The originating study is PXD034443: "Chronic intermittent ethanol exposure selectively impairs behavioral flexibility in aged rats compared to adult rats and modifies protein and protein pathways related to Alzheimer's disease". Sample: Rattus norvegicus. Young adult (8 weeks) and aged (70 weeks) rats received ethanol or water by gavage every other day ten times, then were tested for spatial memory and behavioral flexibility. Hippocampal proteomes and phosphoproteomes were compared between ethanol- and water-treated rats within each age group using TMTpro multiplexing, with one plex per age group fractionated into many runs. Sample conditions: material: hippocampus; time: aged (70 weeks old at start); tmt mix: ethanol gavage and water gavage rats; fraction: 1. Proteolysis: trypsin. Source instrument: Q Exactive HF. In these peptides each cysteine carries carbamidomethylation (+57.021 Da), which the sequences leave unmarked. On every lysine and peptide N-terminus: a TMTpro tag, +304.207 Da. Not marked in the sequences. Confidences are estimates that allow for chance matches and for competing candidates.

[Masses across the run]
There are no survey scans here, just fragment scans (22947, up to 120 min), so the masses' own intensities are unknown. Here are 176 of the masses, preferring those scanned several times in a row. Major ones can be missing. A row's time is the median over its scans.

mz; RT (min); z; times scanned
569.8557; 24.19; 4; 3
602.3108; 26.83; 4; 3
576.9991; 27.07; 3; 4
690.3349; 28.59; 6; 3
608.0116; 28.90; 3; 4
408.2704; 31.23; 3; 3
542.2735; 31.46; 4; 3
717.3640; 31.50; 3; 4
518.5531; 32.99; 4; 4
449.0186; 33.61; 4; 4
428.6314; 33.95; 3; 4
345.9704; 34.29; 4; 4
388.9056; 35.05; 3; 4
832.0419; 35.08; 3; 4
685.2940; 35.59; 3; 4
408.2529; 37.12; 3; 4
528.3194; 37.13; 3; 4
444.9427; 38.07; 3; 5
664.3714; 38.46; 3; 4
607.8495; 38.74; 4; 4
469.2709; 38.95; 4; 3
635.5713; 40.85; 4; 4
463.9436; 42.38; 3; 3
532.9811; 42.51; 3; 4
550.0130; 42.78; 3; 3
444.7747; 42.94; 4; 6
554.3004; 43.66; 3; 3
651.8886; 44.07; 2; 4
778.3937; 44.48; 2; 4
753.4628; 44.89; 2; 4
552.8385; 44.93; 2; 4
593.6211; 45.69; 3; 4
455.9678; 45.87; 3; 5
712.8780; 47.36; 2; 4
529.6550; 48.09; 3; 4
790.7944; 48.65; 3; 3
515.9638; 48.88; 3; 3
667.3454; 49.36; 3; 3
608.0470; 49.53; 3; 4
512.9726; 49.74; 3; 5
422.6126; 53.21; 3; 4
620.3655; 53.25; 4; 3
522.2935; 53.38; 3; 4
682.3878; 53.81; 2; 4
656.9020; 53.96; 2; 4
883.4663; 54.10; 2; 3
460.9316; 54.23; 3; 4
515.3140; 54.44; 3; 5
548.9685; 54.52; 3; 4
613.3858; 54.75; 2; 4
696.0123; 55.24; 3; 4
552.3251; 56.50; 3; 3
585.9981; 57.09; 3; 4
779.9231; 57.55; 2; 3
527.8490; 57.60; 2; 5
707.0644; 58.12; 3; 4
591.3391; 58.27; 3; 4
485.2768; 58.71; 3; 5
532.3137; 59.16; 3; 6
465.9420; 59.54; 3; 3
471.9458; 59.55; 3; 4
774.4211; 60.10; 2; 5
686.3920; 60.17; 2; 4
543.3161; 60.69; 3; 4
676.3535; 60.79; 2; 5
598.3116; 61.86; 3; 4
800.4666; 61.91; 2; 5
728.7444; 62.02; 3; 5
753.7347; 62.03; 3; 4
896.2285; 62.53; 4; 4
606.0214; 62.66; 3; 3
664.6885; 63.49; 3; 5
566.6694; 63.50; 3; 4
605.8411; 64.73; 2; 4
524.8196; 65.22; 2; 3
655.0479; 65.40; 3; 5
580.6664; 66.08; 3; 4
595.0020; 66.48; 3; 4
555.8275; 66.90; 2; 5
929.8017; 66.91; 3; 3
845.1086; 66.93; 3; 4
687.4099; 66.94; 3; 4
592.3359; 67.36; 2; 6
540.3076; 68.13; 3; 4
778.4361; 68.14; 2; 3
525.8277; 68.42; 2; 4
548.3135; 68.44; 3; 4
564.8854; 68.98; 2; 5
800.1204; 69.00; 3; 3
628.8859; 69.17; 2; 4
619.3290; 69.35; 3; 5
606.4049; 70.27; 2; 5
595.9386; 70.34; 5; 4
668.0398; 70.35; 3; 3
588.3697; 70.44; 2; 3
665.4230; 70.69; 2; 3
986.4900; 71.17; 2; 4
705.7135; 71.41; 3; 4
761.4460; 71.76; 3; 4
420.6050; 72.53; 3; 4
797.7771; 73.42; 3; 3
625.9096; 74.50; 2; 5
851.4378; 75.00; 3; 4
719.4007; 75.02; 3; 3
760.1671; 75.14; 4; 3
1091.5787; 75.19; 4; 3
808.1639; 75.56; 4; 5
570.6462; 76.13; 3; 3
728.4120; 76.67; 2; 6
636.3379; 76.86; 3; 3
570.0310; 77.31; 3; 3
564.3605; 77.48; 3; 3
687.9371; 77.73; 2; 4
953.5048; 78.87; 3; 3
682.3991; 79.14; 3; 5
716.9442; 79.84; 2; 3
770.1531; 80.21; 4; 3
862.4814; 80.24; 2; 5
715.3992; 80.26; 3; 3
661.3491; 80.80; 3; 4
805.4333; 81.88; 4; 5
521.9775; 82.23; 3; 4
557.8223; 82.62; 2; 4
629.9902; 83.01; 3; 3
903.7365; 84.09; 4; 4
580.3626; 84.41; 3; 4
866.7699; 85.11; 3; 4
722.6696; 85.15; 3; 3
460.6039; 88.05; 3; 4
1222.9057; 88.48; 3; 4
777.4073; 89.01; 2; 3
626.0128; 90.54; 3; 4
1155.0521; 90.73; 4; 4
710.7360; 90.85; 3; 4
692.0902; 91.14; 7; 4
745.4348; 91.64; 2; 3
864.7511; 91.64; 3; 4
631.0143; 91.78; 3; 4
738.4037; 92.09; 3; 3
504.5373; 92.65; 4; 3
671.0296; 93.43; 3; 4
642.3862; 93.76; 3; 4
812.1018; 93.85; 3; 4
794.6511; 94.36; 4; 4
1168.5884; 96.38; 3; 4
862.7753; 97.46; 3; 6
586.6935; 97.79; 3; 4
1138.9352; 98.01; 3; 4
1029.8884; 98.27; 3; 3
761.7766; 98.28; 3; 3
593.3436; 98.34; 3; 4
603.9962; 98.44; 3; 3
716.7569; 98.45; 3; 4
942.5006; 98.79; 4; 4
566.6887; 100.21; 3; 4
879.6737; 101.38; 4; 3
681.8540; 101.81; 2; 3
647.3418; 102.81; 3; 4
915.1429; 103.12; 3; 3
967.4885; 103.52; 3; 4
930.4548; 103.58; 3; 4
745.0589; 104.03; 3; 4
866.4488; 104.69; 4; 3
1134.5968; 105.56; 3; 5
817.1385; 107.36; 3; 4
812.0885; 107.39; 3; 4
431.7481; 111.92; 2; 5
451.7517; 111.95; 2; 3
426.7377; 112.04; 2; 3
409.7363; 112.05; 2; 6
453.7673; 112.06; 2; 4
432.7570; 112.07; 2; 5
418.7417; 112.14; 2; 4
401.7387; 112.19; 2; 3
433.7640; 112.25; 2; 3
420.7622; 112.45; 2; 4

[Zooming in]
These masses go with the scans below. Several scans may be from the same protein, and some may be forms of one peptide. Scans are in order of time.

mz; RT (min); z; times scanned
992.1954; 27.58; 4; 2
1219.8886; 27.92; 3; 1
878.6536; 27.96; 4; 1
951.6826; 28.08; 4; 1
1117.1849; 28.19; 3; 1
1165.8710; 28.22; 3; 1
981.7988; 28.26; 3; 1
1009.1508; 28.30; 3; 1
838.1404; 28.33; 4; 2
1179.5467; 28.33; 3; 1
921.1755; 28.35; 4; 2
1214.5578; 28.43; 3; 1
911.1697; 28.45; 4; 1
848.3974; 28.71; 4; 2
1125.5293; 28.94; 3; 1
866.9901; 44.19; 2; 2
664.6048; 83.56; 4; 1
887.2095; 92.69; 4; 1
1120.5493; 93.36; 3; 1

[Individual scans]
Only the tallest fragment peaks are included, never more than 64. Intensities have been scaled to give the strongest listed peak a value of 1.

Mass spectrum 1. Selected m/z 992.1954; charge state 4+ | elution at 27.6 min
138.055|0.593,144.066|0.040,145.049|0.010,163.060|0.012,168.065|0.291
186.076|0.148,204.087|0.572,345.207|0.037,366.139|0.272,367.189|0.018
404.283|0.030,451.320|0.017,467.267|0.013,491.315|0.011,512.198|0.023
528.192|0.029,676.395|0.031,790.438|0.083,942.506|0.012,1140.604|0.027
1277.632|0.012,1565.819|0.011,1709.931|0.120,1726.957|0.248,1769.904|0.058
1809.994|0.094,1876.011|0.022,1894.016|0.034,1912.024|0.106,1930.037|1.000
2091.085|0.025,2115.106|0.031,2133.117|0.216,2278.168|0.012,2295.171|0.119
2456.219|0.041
Assignment: VSGQNPTSSNK with an N-glycan of about 2239 Da, composition not settled (fairly high)
From: Thy-1 membrane glycoprotein (Thy1, P01830)
Annotation:
- HexNAc fragment oxonium, 138.055
- HexNAc fragment oxonium, 144.066
- HexNAc-2H2O oxonium, 168.065
- HexNAc-H2O oxonium, 186.076
- HexNAc oxonium, 204.087
- HexHexNAc oxonium, 366.139
- b1, 404.283
- y1, 451.320
- b2, 491.315
- HexHexNAcFuc oxonium, 512.198
- Hex2HexNAc oxonium, 528.192
- b4, 676.395
- b5, 790.438
- Y0, 1726.957
- Y1, 1930.037
- Y2, 2133.117
- Y3, 2295.171

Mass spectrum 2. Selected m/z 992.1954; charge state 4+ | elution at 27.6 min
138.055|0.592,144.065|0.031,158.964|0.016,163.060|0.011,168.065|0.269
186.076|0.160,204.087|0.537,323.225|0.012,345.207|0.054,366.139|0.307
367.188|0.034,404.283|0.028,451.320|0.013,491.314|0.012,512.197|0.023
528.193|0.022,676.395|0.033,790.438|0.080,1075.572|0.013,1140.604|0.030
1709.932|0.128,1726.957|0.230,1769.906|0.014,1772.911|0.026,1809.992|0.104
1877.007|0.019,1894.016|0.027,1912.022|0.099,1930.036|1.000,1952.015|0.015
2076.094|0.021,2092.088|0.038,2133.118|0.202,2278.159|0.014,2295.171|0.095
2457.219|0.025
Assignment: VSGQNPTSSNK carrying about 2239 Da of N-glycan of unsettled composition (fairly high)
From: Thy-1 membrane glycoprotein (Thy1, P01830)
Annotation:
- HexNAc fragment oxonium, 138.055
- HexNAc fragment oxonium, 144.065
- HexNAc-2H2O oxonium, 168.065
- HexNAc-H2O oxonium, 186.076
- HexNAc oxonium, 204.087
- HexHexNAc oxonium, 366.139
- b1, 404.283
- y1, 451.320
- b2, 491.314
- HexHexNAcFuc oxonium, 512.197
- Hex2HexNAc oxonium, 528.193
- b4, 676.395
- b5, 790.438
- b8, 1075.572
- Y0, 1726.957
- Y1, 1930.036
- Y1+Fuc, 2076.094
- Y2, 2133.118
- Y3, 2295.171
- Y4, 2457.219

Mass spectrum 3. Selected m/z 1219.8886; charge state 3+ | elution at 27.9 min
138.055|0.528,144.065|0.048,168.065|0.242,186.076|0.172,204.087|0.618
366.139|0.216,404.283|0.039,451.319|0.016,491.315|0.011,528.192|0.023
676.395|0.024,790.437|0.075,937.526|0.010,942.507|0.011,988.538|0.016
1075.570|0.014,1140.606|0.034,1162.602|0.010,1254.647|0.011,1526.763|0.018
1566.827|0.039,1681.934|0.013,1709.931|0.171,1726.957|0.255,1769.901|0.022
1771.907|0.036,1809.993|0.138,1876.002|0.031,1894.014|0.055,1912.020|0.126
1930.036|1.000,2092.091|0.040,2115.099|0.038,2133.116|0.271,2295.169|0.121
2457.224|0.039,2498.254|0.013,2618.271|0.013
Assignment: VSGQNPTSSNK with an N-glycan of about 1931 Da, composition not settled (fairly high)
From: Thy-1 membrane glycoprotein (Thy1, P01830)
Annotation:
- HexNAc fragment oxonium, 138.055
- HexNAc fragment oxonium, 144.065
- HexNAc-2H2O oxonium, 168.065
- HexNAc-H2O oxonium, 186.076
- HexNAc oxonium, 204.087
- HexHexNAc oxonium, 366.139
- b1, 404.283
- y1, 451.319
- b2, 491.315
- Hex2HexNAc oxonium, 528.192
- b4, 676.395
- b5, 790.437
- y6, 937.526
- b7, 988.538
- b8, 1075.570
- b9, 1162.602
- Y0, 1726.957
- Y1, 1930.036
- Y2, 2133.116
- Y3, 2295.169
- Y4, 2457.224

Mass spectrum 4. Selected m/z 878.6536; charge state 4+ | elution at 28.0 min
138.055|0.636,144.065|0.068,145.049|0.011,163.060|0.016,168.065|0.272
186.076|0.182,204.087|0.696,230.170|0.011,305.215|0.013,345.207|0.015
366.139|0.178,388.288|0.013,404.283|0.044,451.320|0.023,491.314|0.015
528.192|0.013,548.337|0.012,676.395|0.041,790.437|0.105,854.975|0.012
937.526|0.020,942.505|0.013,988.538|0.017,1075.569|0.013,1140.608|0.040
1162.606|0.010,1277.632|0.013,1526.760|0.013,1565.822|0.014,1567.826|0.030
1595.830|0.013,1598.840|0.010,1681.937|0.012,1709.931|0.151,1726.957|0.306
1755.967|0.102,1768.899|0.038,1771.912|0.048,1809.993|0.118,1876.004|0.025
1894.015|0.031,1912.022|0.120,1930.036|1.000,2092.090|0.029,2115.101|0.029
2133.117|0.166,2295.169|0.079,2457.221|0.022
Assignment: VSGQNPTSSN(HexNAc4Hex6)K (fairly high)
From: Thy-1 membrane glycoprotein (Thy1, P01830)
Annotation:
- HexNAc fragment oxonium, 138.055
- HexNAc fragment oxonium, 144.065
- HexNAc-2H2O oxonium, 168.065
- HexNAc-H2O oxonium, 186.076
- HexNAc oxonium, 204.087
- tag ion, 305.215
- HexHexNAc oxonium, 366.139
- b1, 404.283
- y1, 451.320
- b2, 491.314
- Hex2HexNAc oxonium, 528.192
- b3, 548.337
- b4, 676.395
- b5, 790.437
- y6, 937.526
- b7, 988.538
- b8, 1075.569
- b9, 1162.606
- Y0, 1726.957
- Y1, 1930.036
- Y2, 2133.117
- Y3, 2295.169
- Y4, 2457.221

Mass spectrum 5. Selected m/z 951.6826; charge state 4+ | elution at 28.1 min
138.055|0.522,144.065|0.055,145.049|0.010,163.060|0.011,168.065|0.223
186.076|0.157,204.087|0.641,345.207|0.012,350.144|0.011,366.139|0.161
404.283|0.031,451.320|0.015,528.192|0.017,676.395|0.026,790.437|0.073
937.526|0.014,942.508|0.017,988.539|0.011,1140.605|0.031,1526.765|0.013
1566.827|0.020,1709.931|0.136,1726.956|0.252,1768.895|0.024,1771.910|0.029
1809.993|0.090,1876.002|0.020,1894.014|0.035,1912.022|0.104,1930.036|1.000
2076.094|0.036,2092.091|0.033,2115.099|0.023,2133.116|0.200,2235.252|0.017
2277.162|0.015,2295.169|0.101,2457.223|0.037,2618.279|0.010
Assignment: VSGQNPTSSNK, glycosylated (about 2077 Da of glycan, composition uncertain) (fairly high)
From: Thy-1 membrane glycoprotein (Thy1, P01830)
Annotation:
- HexNAc fragment oxonium, 138.055
- HexNAc fragment oxonium, 144.065
- HexNAc-2H2O oxonium, 168.065
- HexNAc-H2O oxonium, 186.076
- HexNAc oxonium, 204.087
- HexHexNAc oxonium, 366.139
- b1, 404.283
- y1, 451.320
- Hex2HexNAc oxonium, 528.192
- b4, 676.395
- b5, 790.437
- y6, 937.526
- b7, 988.539
- Y0, 1726.956
- Y1, 1930.036
- Y1+Fuc, 2076.094
- Y2, 2133.116
- Y3, 2295.169
- Y4, 2457.223

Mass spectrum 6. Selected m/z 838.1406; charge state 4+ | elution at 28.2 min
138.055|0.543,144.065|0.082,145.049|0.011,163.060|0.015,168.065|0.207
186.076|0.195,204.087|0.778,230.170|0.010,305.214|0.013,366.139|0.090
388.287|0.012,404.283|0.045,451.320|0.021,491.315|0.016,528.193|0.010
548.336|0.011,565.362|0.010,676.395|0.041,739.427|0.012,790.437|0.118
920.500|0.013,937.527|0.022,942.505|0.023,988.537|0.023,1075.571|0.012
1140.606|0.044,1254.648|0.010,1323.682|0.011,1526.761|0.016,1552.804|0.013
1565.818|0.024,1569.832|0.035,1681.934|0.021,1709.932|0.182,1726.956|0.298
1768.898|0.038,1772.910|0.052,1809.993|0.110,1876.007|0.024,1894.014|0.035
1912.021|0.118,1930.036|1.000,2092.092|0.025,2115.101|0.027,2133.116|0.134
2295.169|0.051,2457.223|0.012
Assignment: VSGQNPTSSN(HexNAc4Hex5)K (fairly high)
From: Thy-1 membrane glycoprotein (Thy1, P01830)
Annotation:
- HexNAc fragment oxonium, 138.055
- HexNAc fragment oxonium, 144.065
- HexNAc-2H2O oxonium, 168.065
- HexNAc-H2O oxonium, 186.076
- HexNAc oxonium, 204.087
- tag ion, 305.214
- HexHexNAc oxonium, 366.139
- b1, 404.283
- y1, 451.320
- b2, 491.315
- Hex2HexNAc oxonium, 528.193
- b3, 548.336
- y2, 565.362
- b4, 676.395
- y4, 739.427
- b5, 790.437
- y6-NH3, 920.500
- y6, 937.527
- b7, 988.537
- b8, 1075.571
- y10, 1323.682
- Y0, 1726.956
- Y1, 1930.036
- Y2, 2133.116
- Y3, 2295.169
- Y4, 2457.223

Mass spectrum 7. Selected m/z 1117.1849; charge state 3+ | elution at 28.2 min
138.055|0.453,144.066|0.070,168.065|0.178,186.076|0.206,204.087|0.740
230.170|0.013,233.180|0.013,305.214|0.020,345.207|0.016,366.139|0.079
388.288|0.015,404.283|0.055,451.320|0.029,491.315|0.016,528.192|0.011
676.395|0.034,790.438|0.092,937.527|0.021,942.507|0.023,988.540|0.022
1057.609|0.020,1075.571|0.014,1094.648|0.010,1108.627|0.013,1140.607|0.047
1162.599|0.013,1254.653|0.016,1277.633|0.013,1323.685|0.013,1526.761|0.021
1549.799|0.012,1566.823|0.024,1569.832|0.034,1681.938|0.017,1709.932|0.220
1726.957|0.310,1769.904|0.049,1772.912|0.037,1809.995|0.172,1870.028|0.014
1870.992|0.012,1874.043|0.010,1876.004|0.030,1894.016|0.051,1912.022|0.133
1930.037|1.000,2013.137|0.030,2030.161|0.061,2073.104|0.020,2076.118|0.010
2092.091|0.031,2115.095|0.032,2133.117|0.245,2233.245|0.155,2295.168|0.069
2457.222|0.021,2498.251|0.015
Assignment: VSGQNPTSSNK, glycosylated (about 1623 Da of glycan, composition uncertain) (fairly high)
From: Thy-1 membrane glycoprotein (Thy1, P01830)
Annotation:
- HexNAc fragment oxonium, 138.055
- HexNAc fragment oxonium, 144.066
- HexNAc-2H2O oxonium, 168.065
- HexNAc-H2O oxonium, 186.076
- HexNAc oxonium, 204.087
- tag ion, 305.214
- HexHexNAc oxonium, 366.139
- b1, 404.283
- y1, 451.320
- b2, 491.315
- Hex2HexNAc oxonium, 528.192
- b4, 676.395
- b5, 790.438
- y6, 937.527
- b7, 988.540
- b8, 1075.571
- b9, 1162.599
- y10, 1323.685
- Y0, 1726.957
- Y1, 1930.037
- Y2, 2133.117
- Y3, 2295.168
- Y4, 2457.222

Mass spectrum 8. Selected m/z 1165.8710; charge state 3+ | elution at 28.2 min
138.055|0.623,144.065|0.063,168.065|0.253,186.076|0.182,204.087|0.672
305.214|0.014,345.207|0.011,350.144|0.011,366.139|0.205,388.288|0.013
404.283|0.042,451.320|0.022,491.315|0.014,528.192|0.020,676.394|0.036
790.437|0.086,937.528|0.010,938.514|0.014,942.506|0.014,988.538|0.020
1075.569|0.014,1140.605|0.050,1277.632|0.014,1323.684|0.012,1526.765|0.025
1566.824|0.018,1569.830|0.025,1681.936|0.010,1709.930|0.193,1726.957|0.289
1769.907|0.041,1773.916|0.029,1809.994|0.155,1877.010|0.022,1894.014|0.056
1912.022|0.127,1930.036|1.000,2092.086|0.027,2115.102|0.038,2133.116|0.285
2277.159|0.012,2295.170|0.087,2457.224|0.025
Assignment: VSGQNPTSSNK plus an N-glycan near 1769 Da; its composition is open (fairly high)
From: Thy-1 membrane glycoprotein (Thy1, P01830)
Annotation:
- HexNAc fragment oxonium, 138.055
- HexNAc fragment oxonium, 144.065
- HexNAc-2H2O oxonium, 168.065
- HexNAc-H2O oxonium, 186.076
- HexNAc oxonium, 204.087
- tag ion, 305.214
- HexHexNAc oxonium, 366.139
- b1, 404.283
- y1, 451.320
- b2, 491.315
- Hex2HexNAc oxonium, 528.192
- b4, 676.394
- b5, 790.437
- y6, 937.528
- b7, 988.538
- b8, 1075.569
- y10, 1323.684
- Y0, 1726.957
- Y1, 1930.036
- Y2, 2133.116
- Y3, 2295.170
- Y4, 2457.224

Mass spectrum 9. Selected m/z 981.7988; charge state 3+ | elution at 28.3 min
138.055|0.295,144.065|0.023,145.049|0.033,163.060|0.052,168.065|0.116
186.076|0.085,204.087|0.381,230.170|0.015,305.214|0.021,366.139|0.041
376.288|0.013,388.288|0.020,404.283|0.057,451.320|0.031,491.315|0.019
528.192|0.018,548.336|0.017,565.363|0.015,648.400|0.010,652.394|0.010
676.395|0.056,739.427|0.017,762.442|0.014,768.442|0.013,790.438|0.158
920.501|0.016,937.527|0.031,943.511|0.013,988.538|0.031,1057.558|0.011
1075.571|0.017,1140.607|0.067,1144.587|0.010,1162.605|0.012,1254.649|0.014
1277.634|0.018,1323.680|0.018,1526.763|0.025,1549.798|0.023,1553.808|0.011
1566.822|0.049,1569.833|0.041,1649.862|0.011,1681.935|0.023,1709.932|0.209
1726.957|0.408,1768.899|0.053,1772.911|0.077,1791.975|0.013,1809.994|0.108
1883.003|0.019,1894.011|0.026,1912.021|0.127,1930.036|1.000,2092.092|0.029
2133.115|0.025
Assignment: VSGQNPTSSN(HexNAc2Hex5)K (fairly high)
From: Thy-1 membrane glycoprotein (Thy1, P01830)
Annotation:
- HexNAc fragment oxonium, 138.055
- HexNAc fragment oxonium, 144.065
- HexNAc-2H2O oxonium, 168.065
- HexNAc-H2O oxonium, 186.076
- HexNAc oxonium, 204.087
- tag ion, 305.214
- HexHexNAc oxonium, 366.139
- a1, 376.288
- b1, 404.283
- y1, 451.320
- b2, 491.315
- Hex2HexNAc oxonium, 528.192
- b3, 548.336
- y2, 565.363
- a4, 648.400
- y3, 652.394
- b4, 676.395
- y4, 739.427
- a5, 762.442
- b5, 790.438
- y6-NH3, 920.501
- y6, 937.527
- b7, 988.538
- b8-H2O, 1057.558
- b8, 1075.571
- b9-H2O, 1144.587
- b9, 1162.605
- y10, 1323.680
- Y0, 1726.957
- Y1, 1930.036
- Y2, 2133.115

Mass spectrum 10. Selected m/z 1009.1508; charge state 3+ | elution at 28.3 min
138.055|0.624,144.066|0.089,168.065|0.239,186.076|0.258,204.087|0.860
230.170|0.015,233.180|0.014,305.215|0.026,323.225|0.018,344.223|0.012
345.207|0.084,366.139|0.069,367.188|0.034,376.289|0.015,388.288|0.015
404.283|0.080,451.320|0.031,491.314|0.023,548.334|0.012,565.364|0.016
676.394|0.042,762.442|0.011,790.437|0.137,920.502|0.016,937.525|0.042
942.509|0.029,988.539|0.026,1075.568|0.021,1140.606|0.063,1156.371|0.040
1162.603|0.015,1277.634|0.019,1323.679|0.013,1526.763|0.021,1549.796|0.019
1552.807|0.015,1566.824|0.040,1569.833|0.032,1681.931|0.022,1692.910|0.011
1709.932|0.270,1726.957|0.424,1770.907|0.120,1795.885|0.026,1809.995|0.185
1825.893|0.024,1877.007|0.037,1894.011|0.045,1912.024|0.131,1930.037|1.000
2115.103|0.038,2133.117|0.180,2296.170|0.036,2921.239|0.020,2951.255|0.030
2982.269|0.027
Assignment: VSGQNPTSSN(HexNAc4Hex3)K (fairly high)
From: Thy-1 membrane glycoprotein (Thy1, P01830)
Annotation:
- HexNAc fragment oxonium, 138.055
- HexNAc fragment oxonium, 144.066
- HexNAc-2H2O oxonium, 168.065
- HexNAc-H2O oxonium, 186.076
- HexNAc oxonium, 204.087
- tag ion, 305.215
- HexHexNAc oxonium, 366.139
- a1, 376.289
- b1, 404.283
- y1, 451.320
- b2, 491.314
- b3, 548.334
- y2, 565.364
- b4, 676.394
- a5, 762.442
- b5, 790.437
- y6-NH3, 920.502
- y6, 937.525
- b7, 988.539
- b8, 1075.568
- b9, 1162.603
- y10, 1323.679
- Y0, 1726.957
- Y1, 1930.037
- Y2, 2133.117

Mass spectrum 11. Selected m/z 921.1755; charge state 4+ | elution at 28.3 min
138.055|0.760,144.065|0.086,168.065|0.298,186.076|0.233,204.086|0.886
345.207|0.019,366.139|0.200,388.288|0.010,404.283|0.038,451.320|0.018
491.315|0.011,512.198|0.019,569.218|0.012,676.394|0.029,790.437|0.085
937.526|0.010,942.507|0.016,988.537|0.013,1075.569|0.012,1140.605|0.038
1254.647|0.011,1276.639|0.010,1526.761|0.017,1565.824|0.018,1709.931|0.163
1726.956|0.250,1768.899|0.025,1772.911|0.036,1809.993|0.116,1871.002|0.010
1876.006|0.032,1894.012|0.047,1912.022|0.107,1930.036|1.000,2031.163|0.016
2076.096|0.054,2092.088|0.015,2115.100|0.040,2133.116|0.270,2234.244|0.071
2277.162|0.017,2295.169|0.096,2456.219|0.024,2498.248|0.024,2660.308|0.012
Assignment: VSGQNPTSSNK carrying about 1955 Da of N-glycan of unsettled composition (fairly high)
From: Thy-1 membrane glycoprotein (Thy1, P01830)
Annotation:
- HexNAc fragment oxonium, 138.055
- HexNAc fragment oxonium, 144.065
- HexNAc-2H2O oxonium, 168.065
- HexNAc-H2O oxonium, 186.076
- HexNAc oxonium, 204.086
- HexHexNAc oxonium, 366.139
- b1, 404.283
- y1, 451.320
- b2, 491.315
- b4, 676.394
- b5, 790.437
- y6, 937.526
- b7, 988.537
- b8, 1075.569
- b10, 1276.639
- Y0, 1726.956
- Y1, 1930.036
- Y2, 2133.116
- Y3, 2295.169

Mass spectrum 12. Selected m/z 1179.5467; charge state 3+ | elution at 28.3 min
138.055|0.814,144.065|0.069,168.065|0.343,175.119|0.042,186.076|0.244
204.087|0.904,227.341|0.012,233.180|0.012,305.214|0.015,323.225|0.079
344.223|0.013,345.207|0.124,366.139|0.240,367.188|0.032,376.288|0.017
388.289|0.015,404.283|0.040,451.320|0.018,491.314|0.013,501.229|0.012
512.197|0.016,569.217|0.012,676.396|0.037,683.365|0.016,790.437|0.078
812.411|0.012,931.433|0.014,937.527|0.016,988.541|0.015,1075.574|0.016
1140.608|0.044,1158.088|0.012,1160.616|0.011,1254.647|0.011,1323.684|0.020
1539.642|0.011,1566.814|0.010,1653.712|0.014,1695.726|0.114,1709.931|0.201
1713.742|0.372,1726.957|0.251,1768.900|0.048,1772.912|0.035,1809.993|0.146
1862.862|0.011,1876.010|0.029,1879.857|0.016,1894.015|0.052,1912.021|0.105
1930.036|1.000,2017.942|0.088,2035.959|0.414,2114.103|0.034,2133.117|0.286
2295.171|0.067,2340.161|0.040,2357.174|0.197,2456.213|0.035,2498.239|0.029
Assignment: VSGQNPTSSN(HexNAc5Hex4Fuc1)K (fairly high)
From: Thy-1 membrane glycoprotein (Thy1, P01830)
Annotation:
- HexNAc fragment oxonium, 138.055
- HexNAc fragment oxonium, 144.065
- HexNAc-2H2O oxonium, 168.065
- HexNAc-H2O oxonium, 186.076
- HexNAc oxonium, 204.087
- tag ion, 305.214
- HexHexNAc oxonium, 366.139
- a1, 376.288
- b1, 404.283
- y1, 451.320
- b2, 491.314
- HexHexNAcFuc oxonium, 512.197
- b4, 676.396
- b5, 790.437
- y6, 937.527
- b7, 988.541
- b8, 1075.574
- y10, 1323.684
- Y0, 1726.957
- Y1, 1930.036
- Y2, 2133.117
- Y3, 2295.171

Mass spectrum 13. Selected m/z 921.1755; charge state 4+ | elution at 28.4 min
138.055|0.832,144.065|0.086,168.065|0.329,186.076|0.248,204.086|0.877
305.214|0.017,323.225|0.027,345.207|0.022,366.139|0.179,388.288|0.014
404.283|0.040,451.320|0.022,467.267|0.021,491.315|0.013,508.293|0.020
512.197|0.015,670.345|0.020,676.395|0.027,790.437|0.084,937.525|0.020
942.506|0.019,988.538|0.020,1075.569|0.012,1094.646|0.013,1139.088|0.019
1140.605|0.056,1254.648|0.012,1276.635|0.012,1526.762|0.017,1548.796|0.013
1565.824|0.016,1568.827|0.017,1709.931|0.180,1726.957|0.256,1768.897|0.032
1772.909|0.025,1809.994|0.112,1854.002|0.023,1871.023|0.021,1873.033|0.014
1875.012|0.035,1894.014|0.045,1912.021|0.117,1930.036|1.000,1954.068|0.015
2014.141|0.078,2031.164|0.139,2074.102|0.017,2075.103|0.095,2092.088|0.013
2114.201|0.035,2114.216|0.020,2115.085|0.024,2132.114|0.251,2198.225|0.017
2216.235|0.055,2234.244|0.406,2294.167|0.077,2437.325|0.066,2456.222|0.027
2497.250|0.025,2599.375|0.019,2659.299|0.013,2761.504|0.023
Assignment: VSGQNPTSSNK plus an N-glycan near 1955 Da; its composition is open (fairly high)
From: Thy-1 membrane glycoprotein (Thy1, P01830)
Annotation:
- HexNAc fragment oxonium, 138.055
- HexNAc fragment oxonium, 144.065
- HexNAc-2H2O oxonium, 168.065
- HexNAc-H2O oxonium, 186.076
- HexNAc oxonium, 204.086
- tag ion, 305.214
- HexHexNAc oxonium, 366.139
- b1, 404.283
- y1, 451.320
- b2, 491.315
- b4, 676.395
- b5, 790.437
- y6, 937.525
- b7, 988.538
- b8, 1075.569
- b10, 1276.635
- Y0, 1726.957
- Y1, 1930.036

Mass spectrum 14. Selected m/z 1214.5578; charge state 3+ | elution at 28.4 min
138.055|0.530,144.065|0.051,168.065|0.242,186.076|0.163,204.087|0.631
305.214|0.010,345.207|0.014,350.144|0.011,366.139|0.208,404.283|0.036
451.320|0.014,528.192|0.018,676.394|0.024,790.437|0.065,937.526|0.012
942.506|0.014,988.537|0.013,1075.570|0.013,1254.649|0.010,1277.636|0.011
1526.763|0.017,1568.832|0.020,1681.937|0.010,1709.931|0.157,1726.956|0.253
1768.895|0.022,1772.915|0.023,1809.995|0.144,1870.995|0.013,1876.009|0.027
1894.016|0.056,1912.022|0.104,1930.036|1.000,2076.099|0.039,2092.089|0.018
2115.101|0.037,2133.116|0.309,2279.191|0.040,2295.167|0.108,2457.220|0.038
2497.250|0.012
Assignment: VSGQNPTSSNK with an N-glycan of about 1915 Da, composition not settled (fairly high)
From: Thy-1 membrane glycoprotein (Thy1, P01830)
Annotation:
- HexNAc fragment oxonium, 138.055
- HexNAc fragment oxonium, 144.065
- HexNAc-2H2O oxonium, 168.065
- HexNAc-H2O oxonium, 186.076
- HexNAc oxonium, 204.087
- tag ion, 305.214
- HexHexNAc oxonium, 366.139
- b1, 404.283
- y1, 451.320
- Hex2HexNAc oxonium, 528.192
- b4, 676.394
- b5, 790.437
- y6, 937.526
- b7, 988.537
- b8, 1075.570
- Y0, 1726.956
- Y1, 1930.036
- Y1+Fuc, 2076.099
- Y2, 2133.116
- Y2+Fuc, 2279.191
- Y3, 2295.167
- Y4, 2457.220

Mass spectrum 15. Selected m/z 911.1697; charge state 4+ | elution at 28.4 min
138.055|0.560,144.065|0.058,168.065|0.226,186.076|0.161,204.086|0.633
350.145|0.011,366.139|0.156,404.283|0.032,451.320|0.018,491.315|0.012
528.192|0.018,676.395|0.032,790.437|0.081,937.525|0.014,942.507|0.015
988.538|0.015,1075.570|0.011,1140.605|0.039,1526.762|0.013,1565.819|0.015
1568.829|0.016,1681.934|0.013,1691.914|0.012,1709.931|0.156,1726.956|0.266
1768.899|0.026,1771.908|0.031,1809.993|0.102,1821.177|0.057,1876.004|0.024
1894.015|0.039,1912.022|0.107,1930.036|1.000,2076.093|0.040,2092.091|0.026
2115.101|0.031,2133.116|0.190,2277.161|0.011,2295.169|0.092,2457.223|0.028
Assignment: VSGQNPTSSNK, glycosylated (about 1915 Da of glycan, composition uncertain) (fairly high)
From: Thy-1 membrane glycoprotein (Thy1, P01830)
Annotation:
- HexNAc fragment oxonium, 138.055
- HexNAc fragment oxonium, 144.065
- HexNAc-2H2O oxonium, 168.065
- HexNAc-H2O oxonium, 186.076
- HexNAc oxonium, 204.086
- HexHexNAc oxonium, 366.139
- b1, 404.283
- y1, 451.320
- b2, 491.315
- Hex2HexNAc oxonium, 528.192
- b4, 676.395
- b5, 790.437
- y6, 937.525
- b7, 988.538
- b8, 1075.570
- Y0, 1726.956
- Y1, 1930.036
- Y1+Fuc, 2076.093
- Y2, 2133.116
- Y3, 2295.169
- Y4, 2457.223

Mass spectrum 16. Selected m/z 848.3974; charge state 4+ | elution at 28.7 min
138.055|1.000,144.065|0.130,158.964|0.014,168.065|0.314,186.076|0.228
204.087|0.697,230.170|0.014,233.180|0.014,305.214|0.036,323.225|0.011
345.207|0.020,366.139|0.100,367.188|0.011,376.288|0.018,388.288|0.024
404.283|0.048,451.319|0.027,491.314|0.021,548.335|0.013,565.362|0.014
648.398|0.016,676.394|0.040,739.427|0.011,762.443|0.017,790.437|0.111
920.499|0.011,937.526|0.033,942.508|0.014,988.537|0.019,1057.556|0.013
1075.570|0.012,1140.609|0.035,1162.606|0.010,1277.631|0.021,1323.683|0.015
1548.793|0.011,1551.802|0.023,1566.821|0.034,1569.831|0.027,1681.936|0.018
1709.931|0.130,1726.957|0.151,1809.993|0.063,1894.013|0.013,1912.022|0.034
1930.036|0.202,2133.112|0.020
Assignment: VSGQNPTSSN(HexNAc5Hex4)K (fairly high)
From: Thy-1 membrane glycoprotein (Thy1, P01830)
Annotation:
- HexNAc fragment oxonium, 138.055
- HexNAc fragment oxonium, 144.065
- HexNAc-2H2O oxonium, 168.065
- HexNAc-H2O oxonium, 186.076
- HexNAc oxonium, 204.087
- tag ion, 305.214
- HexHexNAc oxonium, 366.139
- a1, 376.288
- b1, 404.283
- y1, 451.319
- b2, 491.314
- b3, 548.335
- y2, 565.362
- a4, 648.398
- b4, 676.394
- y4, 739.427
- a5, 762.443
- b5, 790.437
- y6-NH3, 920.499
- y6, 937.526
- b7, 988.537
- b8-H2O, 1057.556
- b8, 1075.570
- b9, 1162.606
- y10, 1323.683
- Y0, 1726.957
- Y1, 1930.036
- Y2, 2133.112

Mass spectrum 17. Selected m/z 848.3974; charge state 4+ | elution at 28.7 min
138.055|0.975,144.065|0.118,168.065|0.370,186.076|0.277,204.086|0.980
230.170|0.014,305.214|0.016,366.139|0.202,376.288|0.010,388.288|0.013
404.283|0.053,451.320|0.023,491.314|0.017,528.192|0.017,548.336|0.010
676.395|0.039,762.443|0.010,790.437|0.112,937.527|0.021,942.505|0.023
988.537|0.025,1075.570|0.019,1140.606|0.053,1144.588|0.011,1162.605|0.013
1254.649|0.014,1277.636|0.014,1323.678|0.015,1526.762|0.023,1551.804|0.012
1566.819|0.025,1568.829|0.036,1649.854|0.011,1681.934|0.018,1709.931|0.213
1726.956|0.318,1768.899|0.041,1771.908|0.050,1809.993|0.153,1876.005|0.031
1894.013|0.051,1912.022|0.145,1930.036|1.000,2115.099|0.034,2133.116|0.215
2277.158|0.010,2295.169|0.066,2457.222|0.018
Assignment: VSGQNPTSSN(HexNAc5Hex4)K (fairly high)
From: Thy-1 membrane glycoprotein (Thy1, P01830)
Annotation:
- HexNAc fragment oxonium, 138.055
- HexNAc fragment oxonium, 144.065
- HexNAc-2H2O oxonium, 168.065
- HexNAc-H2O oxonium, 186.076
- HexNAc oxonium, 204.086
- tag ion, 305.214
- HexHexNAc oxonium, 366.139
- a1, 376.288
- b1, 404.283
- y1, 451.320
- b2, 491.314
- Hex2HexNAc oxonium, 528.192
- b3, 548.336
- b4, 676.395
- a5, 762.443
- b5, 790.437
- y6, 937.527
- b7, 988.537
- b8, 1075.570
- b9-H2O, 1144.588
- b9, 1162.605
- y10, 1323.678
- Y0, 1726.956
- Y1, 1930.036
- Y2, 2133.116
- Y3, 2295.169
- Y4, 2457.222

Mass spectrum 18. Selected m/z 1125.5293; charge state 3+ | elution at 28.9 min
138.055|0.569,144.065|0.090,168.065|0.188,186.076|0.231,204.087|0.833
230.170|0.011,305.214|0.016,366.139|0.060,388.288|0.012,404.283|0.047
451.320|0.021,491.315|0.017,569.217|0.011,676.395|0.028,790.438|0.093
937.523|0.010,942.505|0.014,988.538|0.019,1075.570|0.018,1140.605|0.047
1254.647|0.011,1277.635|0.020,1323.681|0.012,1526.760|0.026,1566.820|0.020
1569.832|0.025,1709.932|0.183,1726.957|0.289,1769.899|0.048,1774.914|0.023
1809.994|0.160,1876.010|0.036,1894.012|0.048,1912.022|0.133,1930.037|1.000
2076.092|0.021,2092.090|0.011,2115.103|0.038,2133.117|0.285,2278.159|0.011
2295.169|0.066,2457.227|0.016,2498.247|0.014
Assignment: VSGQNPTSSN(HexNAc5Hex3Fuc1)K (fairly high)
From: Thy-1 membrane glycoprotein (Thy1, P01830)
Annotation:
- HexNAc fragment oxonium, 138.055
- HexNAc fragment oxonium, 144.065
- HexNAc-2H2O oxonium, 168.065
- HexNAc-H2O oxonium, 186.076
- HexNAc oxonium, 204.087
- tag ion, 305.214
- HexHexNAc oxonium, 366.139
- b1, 404.283
- y1, 451.320
- b2, 491.315
- b4, 676.395
- b5, 790.438
- y6, 937.523
- b7, 988.538
- b8, 1075.570
- y10, 1323.681
- Y0, 1726.957
- Y1, 1930.037
- Y1+Fuc, 2076.092
- Y2, 2133.117
- Y3, 2295.169
- Y4, 2457.227

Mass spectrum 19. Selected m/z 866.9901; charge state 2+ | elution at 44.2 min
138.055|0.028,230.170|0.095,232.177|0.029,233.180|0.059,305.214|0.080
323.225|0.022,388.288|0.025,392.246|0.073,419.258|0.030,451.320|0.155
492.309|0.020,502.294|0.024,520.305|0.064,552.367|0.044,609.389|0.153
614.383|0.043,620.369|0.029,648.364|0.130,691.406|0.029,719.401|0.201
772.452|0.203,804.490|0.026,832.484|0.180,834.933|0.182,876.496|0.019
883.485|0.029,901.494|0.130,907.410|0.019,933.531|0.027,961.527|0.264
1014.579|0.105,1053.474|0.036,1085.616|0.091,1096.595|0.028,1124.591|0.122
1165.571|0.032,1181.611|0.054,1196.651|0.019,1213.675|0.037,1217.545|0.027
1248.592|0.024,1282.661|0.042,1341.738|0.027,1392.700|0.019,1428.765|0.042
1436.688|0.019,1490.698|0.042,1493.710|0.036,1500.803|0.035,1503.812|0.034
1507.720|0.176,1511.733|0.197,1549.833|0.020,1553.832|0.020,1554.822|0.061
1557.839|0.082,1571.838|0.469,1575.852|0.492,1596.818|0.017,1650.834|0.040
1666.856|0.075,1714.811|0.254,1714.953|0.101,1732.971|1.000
Assignment: SQQALEYGTK (high)
From: Succinate--CoA ligase [ADP/GDP-forming] subunit alpha, mitochondrial (Suclg1, P13086)
Annotation:
- tag ion, 305.214
- b1, 392.246
- y1, 451.320
- a2, 492.309
- b2-H2O, 502.294
- b2, 520.305
- y2, 552.367
- y3, 609.389
- a3, 620.369
- b3, 648.364
- a4, 691.406
- b4, 719.401
- y4, 772.452
- a5, 804.490
- b5, 832.484
- y5-H2O, 883.485
- y5, 901.494
- a6, 933.531
- b6, 961.527
- y6, 1014.579
- y7, 1085.616
- a7, 1096.595
- b7, 1124.591
- b8, 1181.611
- y8-NH3, 1196.651
- y8, 1213.675
- b9, 1282.661
- y9, 1341.738
- prec, 1732.971

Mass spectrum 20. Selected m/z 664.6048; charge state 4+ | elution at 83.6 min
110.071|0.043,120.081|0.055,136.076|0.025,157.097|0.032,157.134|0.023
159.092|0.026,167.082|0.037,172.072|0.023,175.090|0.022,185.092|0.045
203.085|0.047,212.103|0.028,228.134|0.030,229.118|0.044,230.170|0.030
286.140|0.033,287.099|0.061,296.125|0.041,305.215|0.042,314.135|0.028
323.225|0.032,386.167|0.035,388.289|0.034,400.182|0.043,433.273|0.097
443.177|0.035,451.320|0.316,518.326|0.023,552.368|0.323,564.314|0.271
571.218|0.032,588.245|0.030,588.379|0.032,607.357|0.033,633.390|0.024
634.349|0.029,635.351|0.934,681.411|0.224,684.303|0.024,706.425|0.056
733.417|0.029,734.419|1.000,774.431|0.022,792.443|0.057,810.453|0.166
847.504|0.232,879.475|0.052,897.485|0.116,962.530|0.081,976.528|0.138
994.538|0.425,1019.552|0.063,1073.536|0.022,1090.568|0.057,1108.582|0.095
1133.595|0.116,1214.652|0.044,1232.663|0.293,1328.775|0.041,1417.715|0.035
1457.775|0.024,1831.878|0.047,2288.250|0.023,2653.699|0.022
Assignment: GAMAVIDGNVMAINPSEETK (high)
From: Clustered mitochondria protein homolog (Cluh, A0A0U1RRV5)
Annotation:
- int PS-CO, 157.097
- int PS-H2O, 167.082
- int GN, 172.072
- int AM-CO, 175.090
- int PS, 185.092
- int AM, 203.085
- int NP, 212.103
- int IN, 228.134
- int ID, 229.118
- int IDG, 286.140
- int DGN, 287.099
- int PSE-H2O, 296.125
- tag ion, 305.215
- int PSE, 314.135
- int DGNV, 386.167
- int IDGN, 400.182
- b2, 433.273
- int PSEE, 443.177
- y1, 451.320
- y2, 552.368
- b3, 564.314
- a4, 607.357
- b4, 635.351
- y3, 681.411
- a5, 706.425
- b5, 734.419
- y4-H2O, 792.443
- y4, 810.453
- b6, 847.504
- y5-H2O, 879.475
- y5, 897.485
- b7, 962.530
- y6-H2O, 976.528
- y6, 994.538
- b8, 1019.552
- y7-H2O, 1090.568
- y7, 1108.582
- b9, 1133.595
- b10-H2O, 1214.652
- b10, 1232.663
- b12-NH3, 1417.715

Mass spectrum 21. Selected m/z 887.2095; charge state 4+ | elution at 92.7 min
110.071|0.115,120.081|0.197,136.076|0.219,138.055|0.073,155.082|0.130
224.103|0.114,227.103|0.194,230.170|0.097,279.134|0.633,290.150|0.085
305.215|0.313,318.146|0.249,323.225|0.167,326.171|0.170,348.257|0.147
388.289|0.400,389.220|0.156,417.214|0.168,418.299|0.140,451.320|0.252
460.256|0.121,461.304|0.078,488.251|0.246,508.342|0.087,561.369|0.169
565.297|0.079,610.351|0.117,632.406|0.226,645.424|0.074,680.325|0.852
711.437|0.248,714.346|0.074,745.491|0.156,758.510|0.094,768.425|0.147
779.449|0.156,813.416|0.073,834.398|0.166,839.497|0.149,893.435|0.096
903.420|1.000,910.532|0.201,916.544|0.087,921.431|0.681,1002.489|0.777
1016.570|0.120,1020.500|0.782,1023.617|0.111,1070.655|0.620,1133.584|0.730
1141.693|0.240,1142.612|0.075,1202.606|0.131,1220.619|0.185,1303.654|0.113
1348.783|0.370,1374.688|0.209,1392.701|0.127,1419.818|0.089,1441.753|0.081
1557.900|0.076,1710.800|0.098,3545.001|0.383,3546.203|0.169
Assignment: MEDPGSVLSTACGTPGYVAPEVLAQKPY (high)
From: Calcium/calmodulin-dependent protein kinase type 1 (Camk1, Q63450)
Annotation:
- Y immonium, 136.076
- int PG, 155.082
- int PE, 227.103
- y2, 279.134
- tag ion, 305.215
- int PGY, 318.146
- int PEV, 326.171
- int PGYV, 417.214
- int PGYVA, 488.251
- int QK, 561.369
- b2, 565.297
- int AQK, 632.406
- b3, 680.325
- y3, 711.437
- int LAQK, 745.491
- b5, 834.398
- y4, 839.497
- a6, 893.435
- b6-H2O, 903.420
- y5, 910.532
- b6, 921.431
- b7-H2O, 1002.489
- b7, 1020.500
- y6, 1023.617
- b8, 1133.584
- b9-H2O, 1202.606
- b9, 1220.619
- b10-H2O, 1303.654
- y9, 1348.783
- b11-H2O, 1374.688
- b11, 1392.701
- y10, 1419.818
- b14, 1710.800

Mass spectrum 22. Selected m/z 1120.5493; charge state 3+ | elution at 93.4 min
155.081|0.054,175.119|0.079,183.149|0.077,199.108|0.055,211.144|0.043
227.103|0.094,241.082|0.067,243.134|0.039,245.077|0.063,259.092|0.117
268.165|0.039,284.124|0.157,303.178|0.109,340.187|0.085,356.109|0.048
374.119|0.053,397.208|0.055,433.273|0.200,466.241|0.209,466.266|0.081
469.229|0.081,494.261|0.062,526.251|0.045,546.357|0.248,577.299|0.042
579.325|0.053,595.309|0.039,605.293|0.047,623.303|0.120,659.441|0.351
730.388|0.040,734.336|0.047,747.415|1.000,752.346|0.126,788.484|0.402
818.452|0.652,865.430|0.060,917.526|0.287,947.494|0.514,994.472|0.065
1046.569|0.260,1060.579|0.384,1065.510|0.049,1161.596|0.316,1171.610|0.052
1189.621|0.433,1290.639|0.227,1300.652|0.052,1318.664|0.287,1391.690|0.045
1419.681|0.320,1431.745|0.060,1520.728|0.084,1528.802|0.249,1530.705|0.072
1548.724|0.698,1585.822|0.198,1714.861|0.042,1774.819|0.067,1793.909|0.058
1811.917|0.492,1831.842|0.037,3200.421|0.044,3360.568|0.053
Assignment: QILEEEDEEEPEGPLEELEAPAIYGAR (high)
From: Ubiquinol-cytochrome c reductase complex assembly factor 4 (Uqcc4, D4ACY1)
Annotation:
- int GP, 155.081
- y1, 175.119
- int PL-CO, 183.149
- int EP-CO, 199.108
- int PL, 211.144
- int EP, 227.103
- int EE-H2O, 241.082
- int LE, 243.134
- int ED, 245.077
- int EE, 259.092
- int GPL, 268.165
- int PEG, 284.124
- y3, 303.178
- int PLE, 340.187
- int EED-H2O, 356.109
- int EED, 374.119
- int EGPL, 397.208
- b1, 433.273
- y4, 466.241
- int PLEE, 469.229
- int PEGPL, 494.261
- b2, 546.357
- y5, 579.325
- y11^2, 595.309
- int PEGPLE, 623.303
- b3, 659.441
- y7-NH3, 730.388
- y7, 747.415
- b4, 788.484
- y8, 818.452
- b5, 917.526
- y9, 947.494
- b6, 1046.569
- y10, 1060.579
- b7, 1161.596
- y11-H2O, 1171.610
- y11, 1189.621
- b8, 1290.639
- y12-H2O, 1300.652
- y12, 1318.664
- a9, 1391.690
- b9, 1419.681
- y13, 1431.745
- a10, 1520.728
- y14, 1528.802
- b10-H2O, 1530.705
- b10, 1548.724
- y15, 1585.822
- y16, 1714.861
- b12, 1774.819
- y17-H2O, 1793.909
- y17, 1811.917
- b13, 1831.842

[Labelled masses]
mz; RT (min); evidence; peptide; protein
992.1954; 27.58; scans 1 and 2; VSGQNPTSSNK plus an N-glycan near 2239 Da; its composition is open; Thy1
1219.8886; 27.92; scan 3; VSGQNPTSSNK carrying about 1931 Da of N-glycan of unsettled composition; Thy1
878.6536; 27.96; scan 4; VSGQNPTSSN(HexNAc4Hex6)K; Thy1
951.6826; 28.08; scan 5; VSGQNPTSSNK with an N-glycan of about 2077 Da, composition not settled; Thy1
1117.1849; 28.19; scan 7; VSGQNPTSSNK carrying about 1623 Da of N-glycan of unsettled composition; Thy1
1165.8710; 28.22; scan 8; VSGQNPTSSNK plus an N-glycan near 1769 Da; its composition is open; Thy1
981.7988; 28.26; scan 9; VSGQNPTSSN(HexNAc2Hex5)K; Thy1
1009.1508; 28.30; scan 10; VSGQNPTSSN(HexNAc4Hex3)K; Thy1
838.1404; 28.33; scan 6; VSGQNPTSSN(HexNAc4Hex5)K; Thy1
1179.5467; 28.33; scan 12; VSGQNPTSSN(HexNAc5Hex4Fuc1)K; Thy1
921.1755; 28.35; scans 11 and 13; VSGQNPTSSNK plus an N-glycan near 1955 Da; its composition is open; Thy1
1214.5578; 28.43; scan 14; VSGQNPTSSNK, glycosylated (about 1915 Da of glycan, composition uncertain); Thy1
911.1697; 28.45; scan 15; VSGQNPTSSNK plus an N-glycan near 1915 Da; its composition is open; Thy1
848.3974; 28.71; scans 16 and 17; VSGQNPTSSN(HexNAc5Hex4)K; Thy1
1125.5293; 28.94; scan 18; VSGQNPTSSN(HexNAc5Hex3Fuc1)K; Thy1
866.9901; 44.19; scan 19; SQQALEYGTK; Suclg1
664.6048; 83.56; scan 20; GAMAVIDGNVMAINPSEETK; Cluh
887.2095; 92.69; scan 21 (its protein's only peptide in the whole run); MEDPGSVLSTACGTPGYVAPEVLAQKPY; Camk1 (rests on one peptide)
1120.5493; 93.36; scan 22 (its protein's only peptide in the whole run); QILEEEDEEEPEGPLEELEAPAIYGAR; Uqcc4 (rests on one peptide)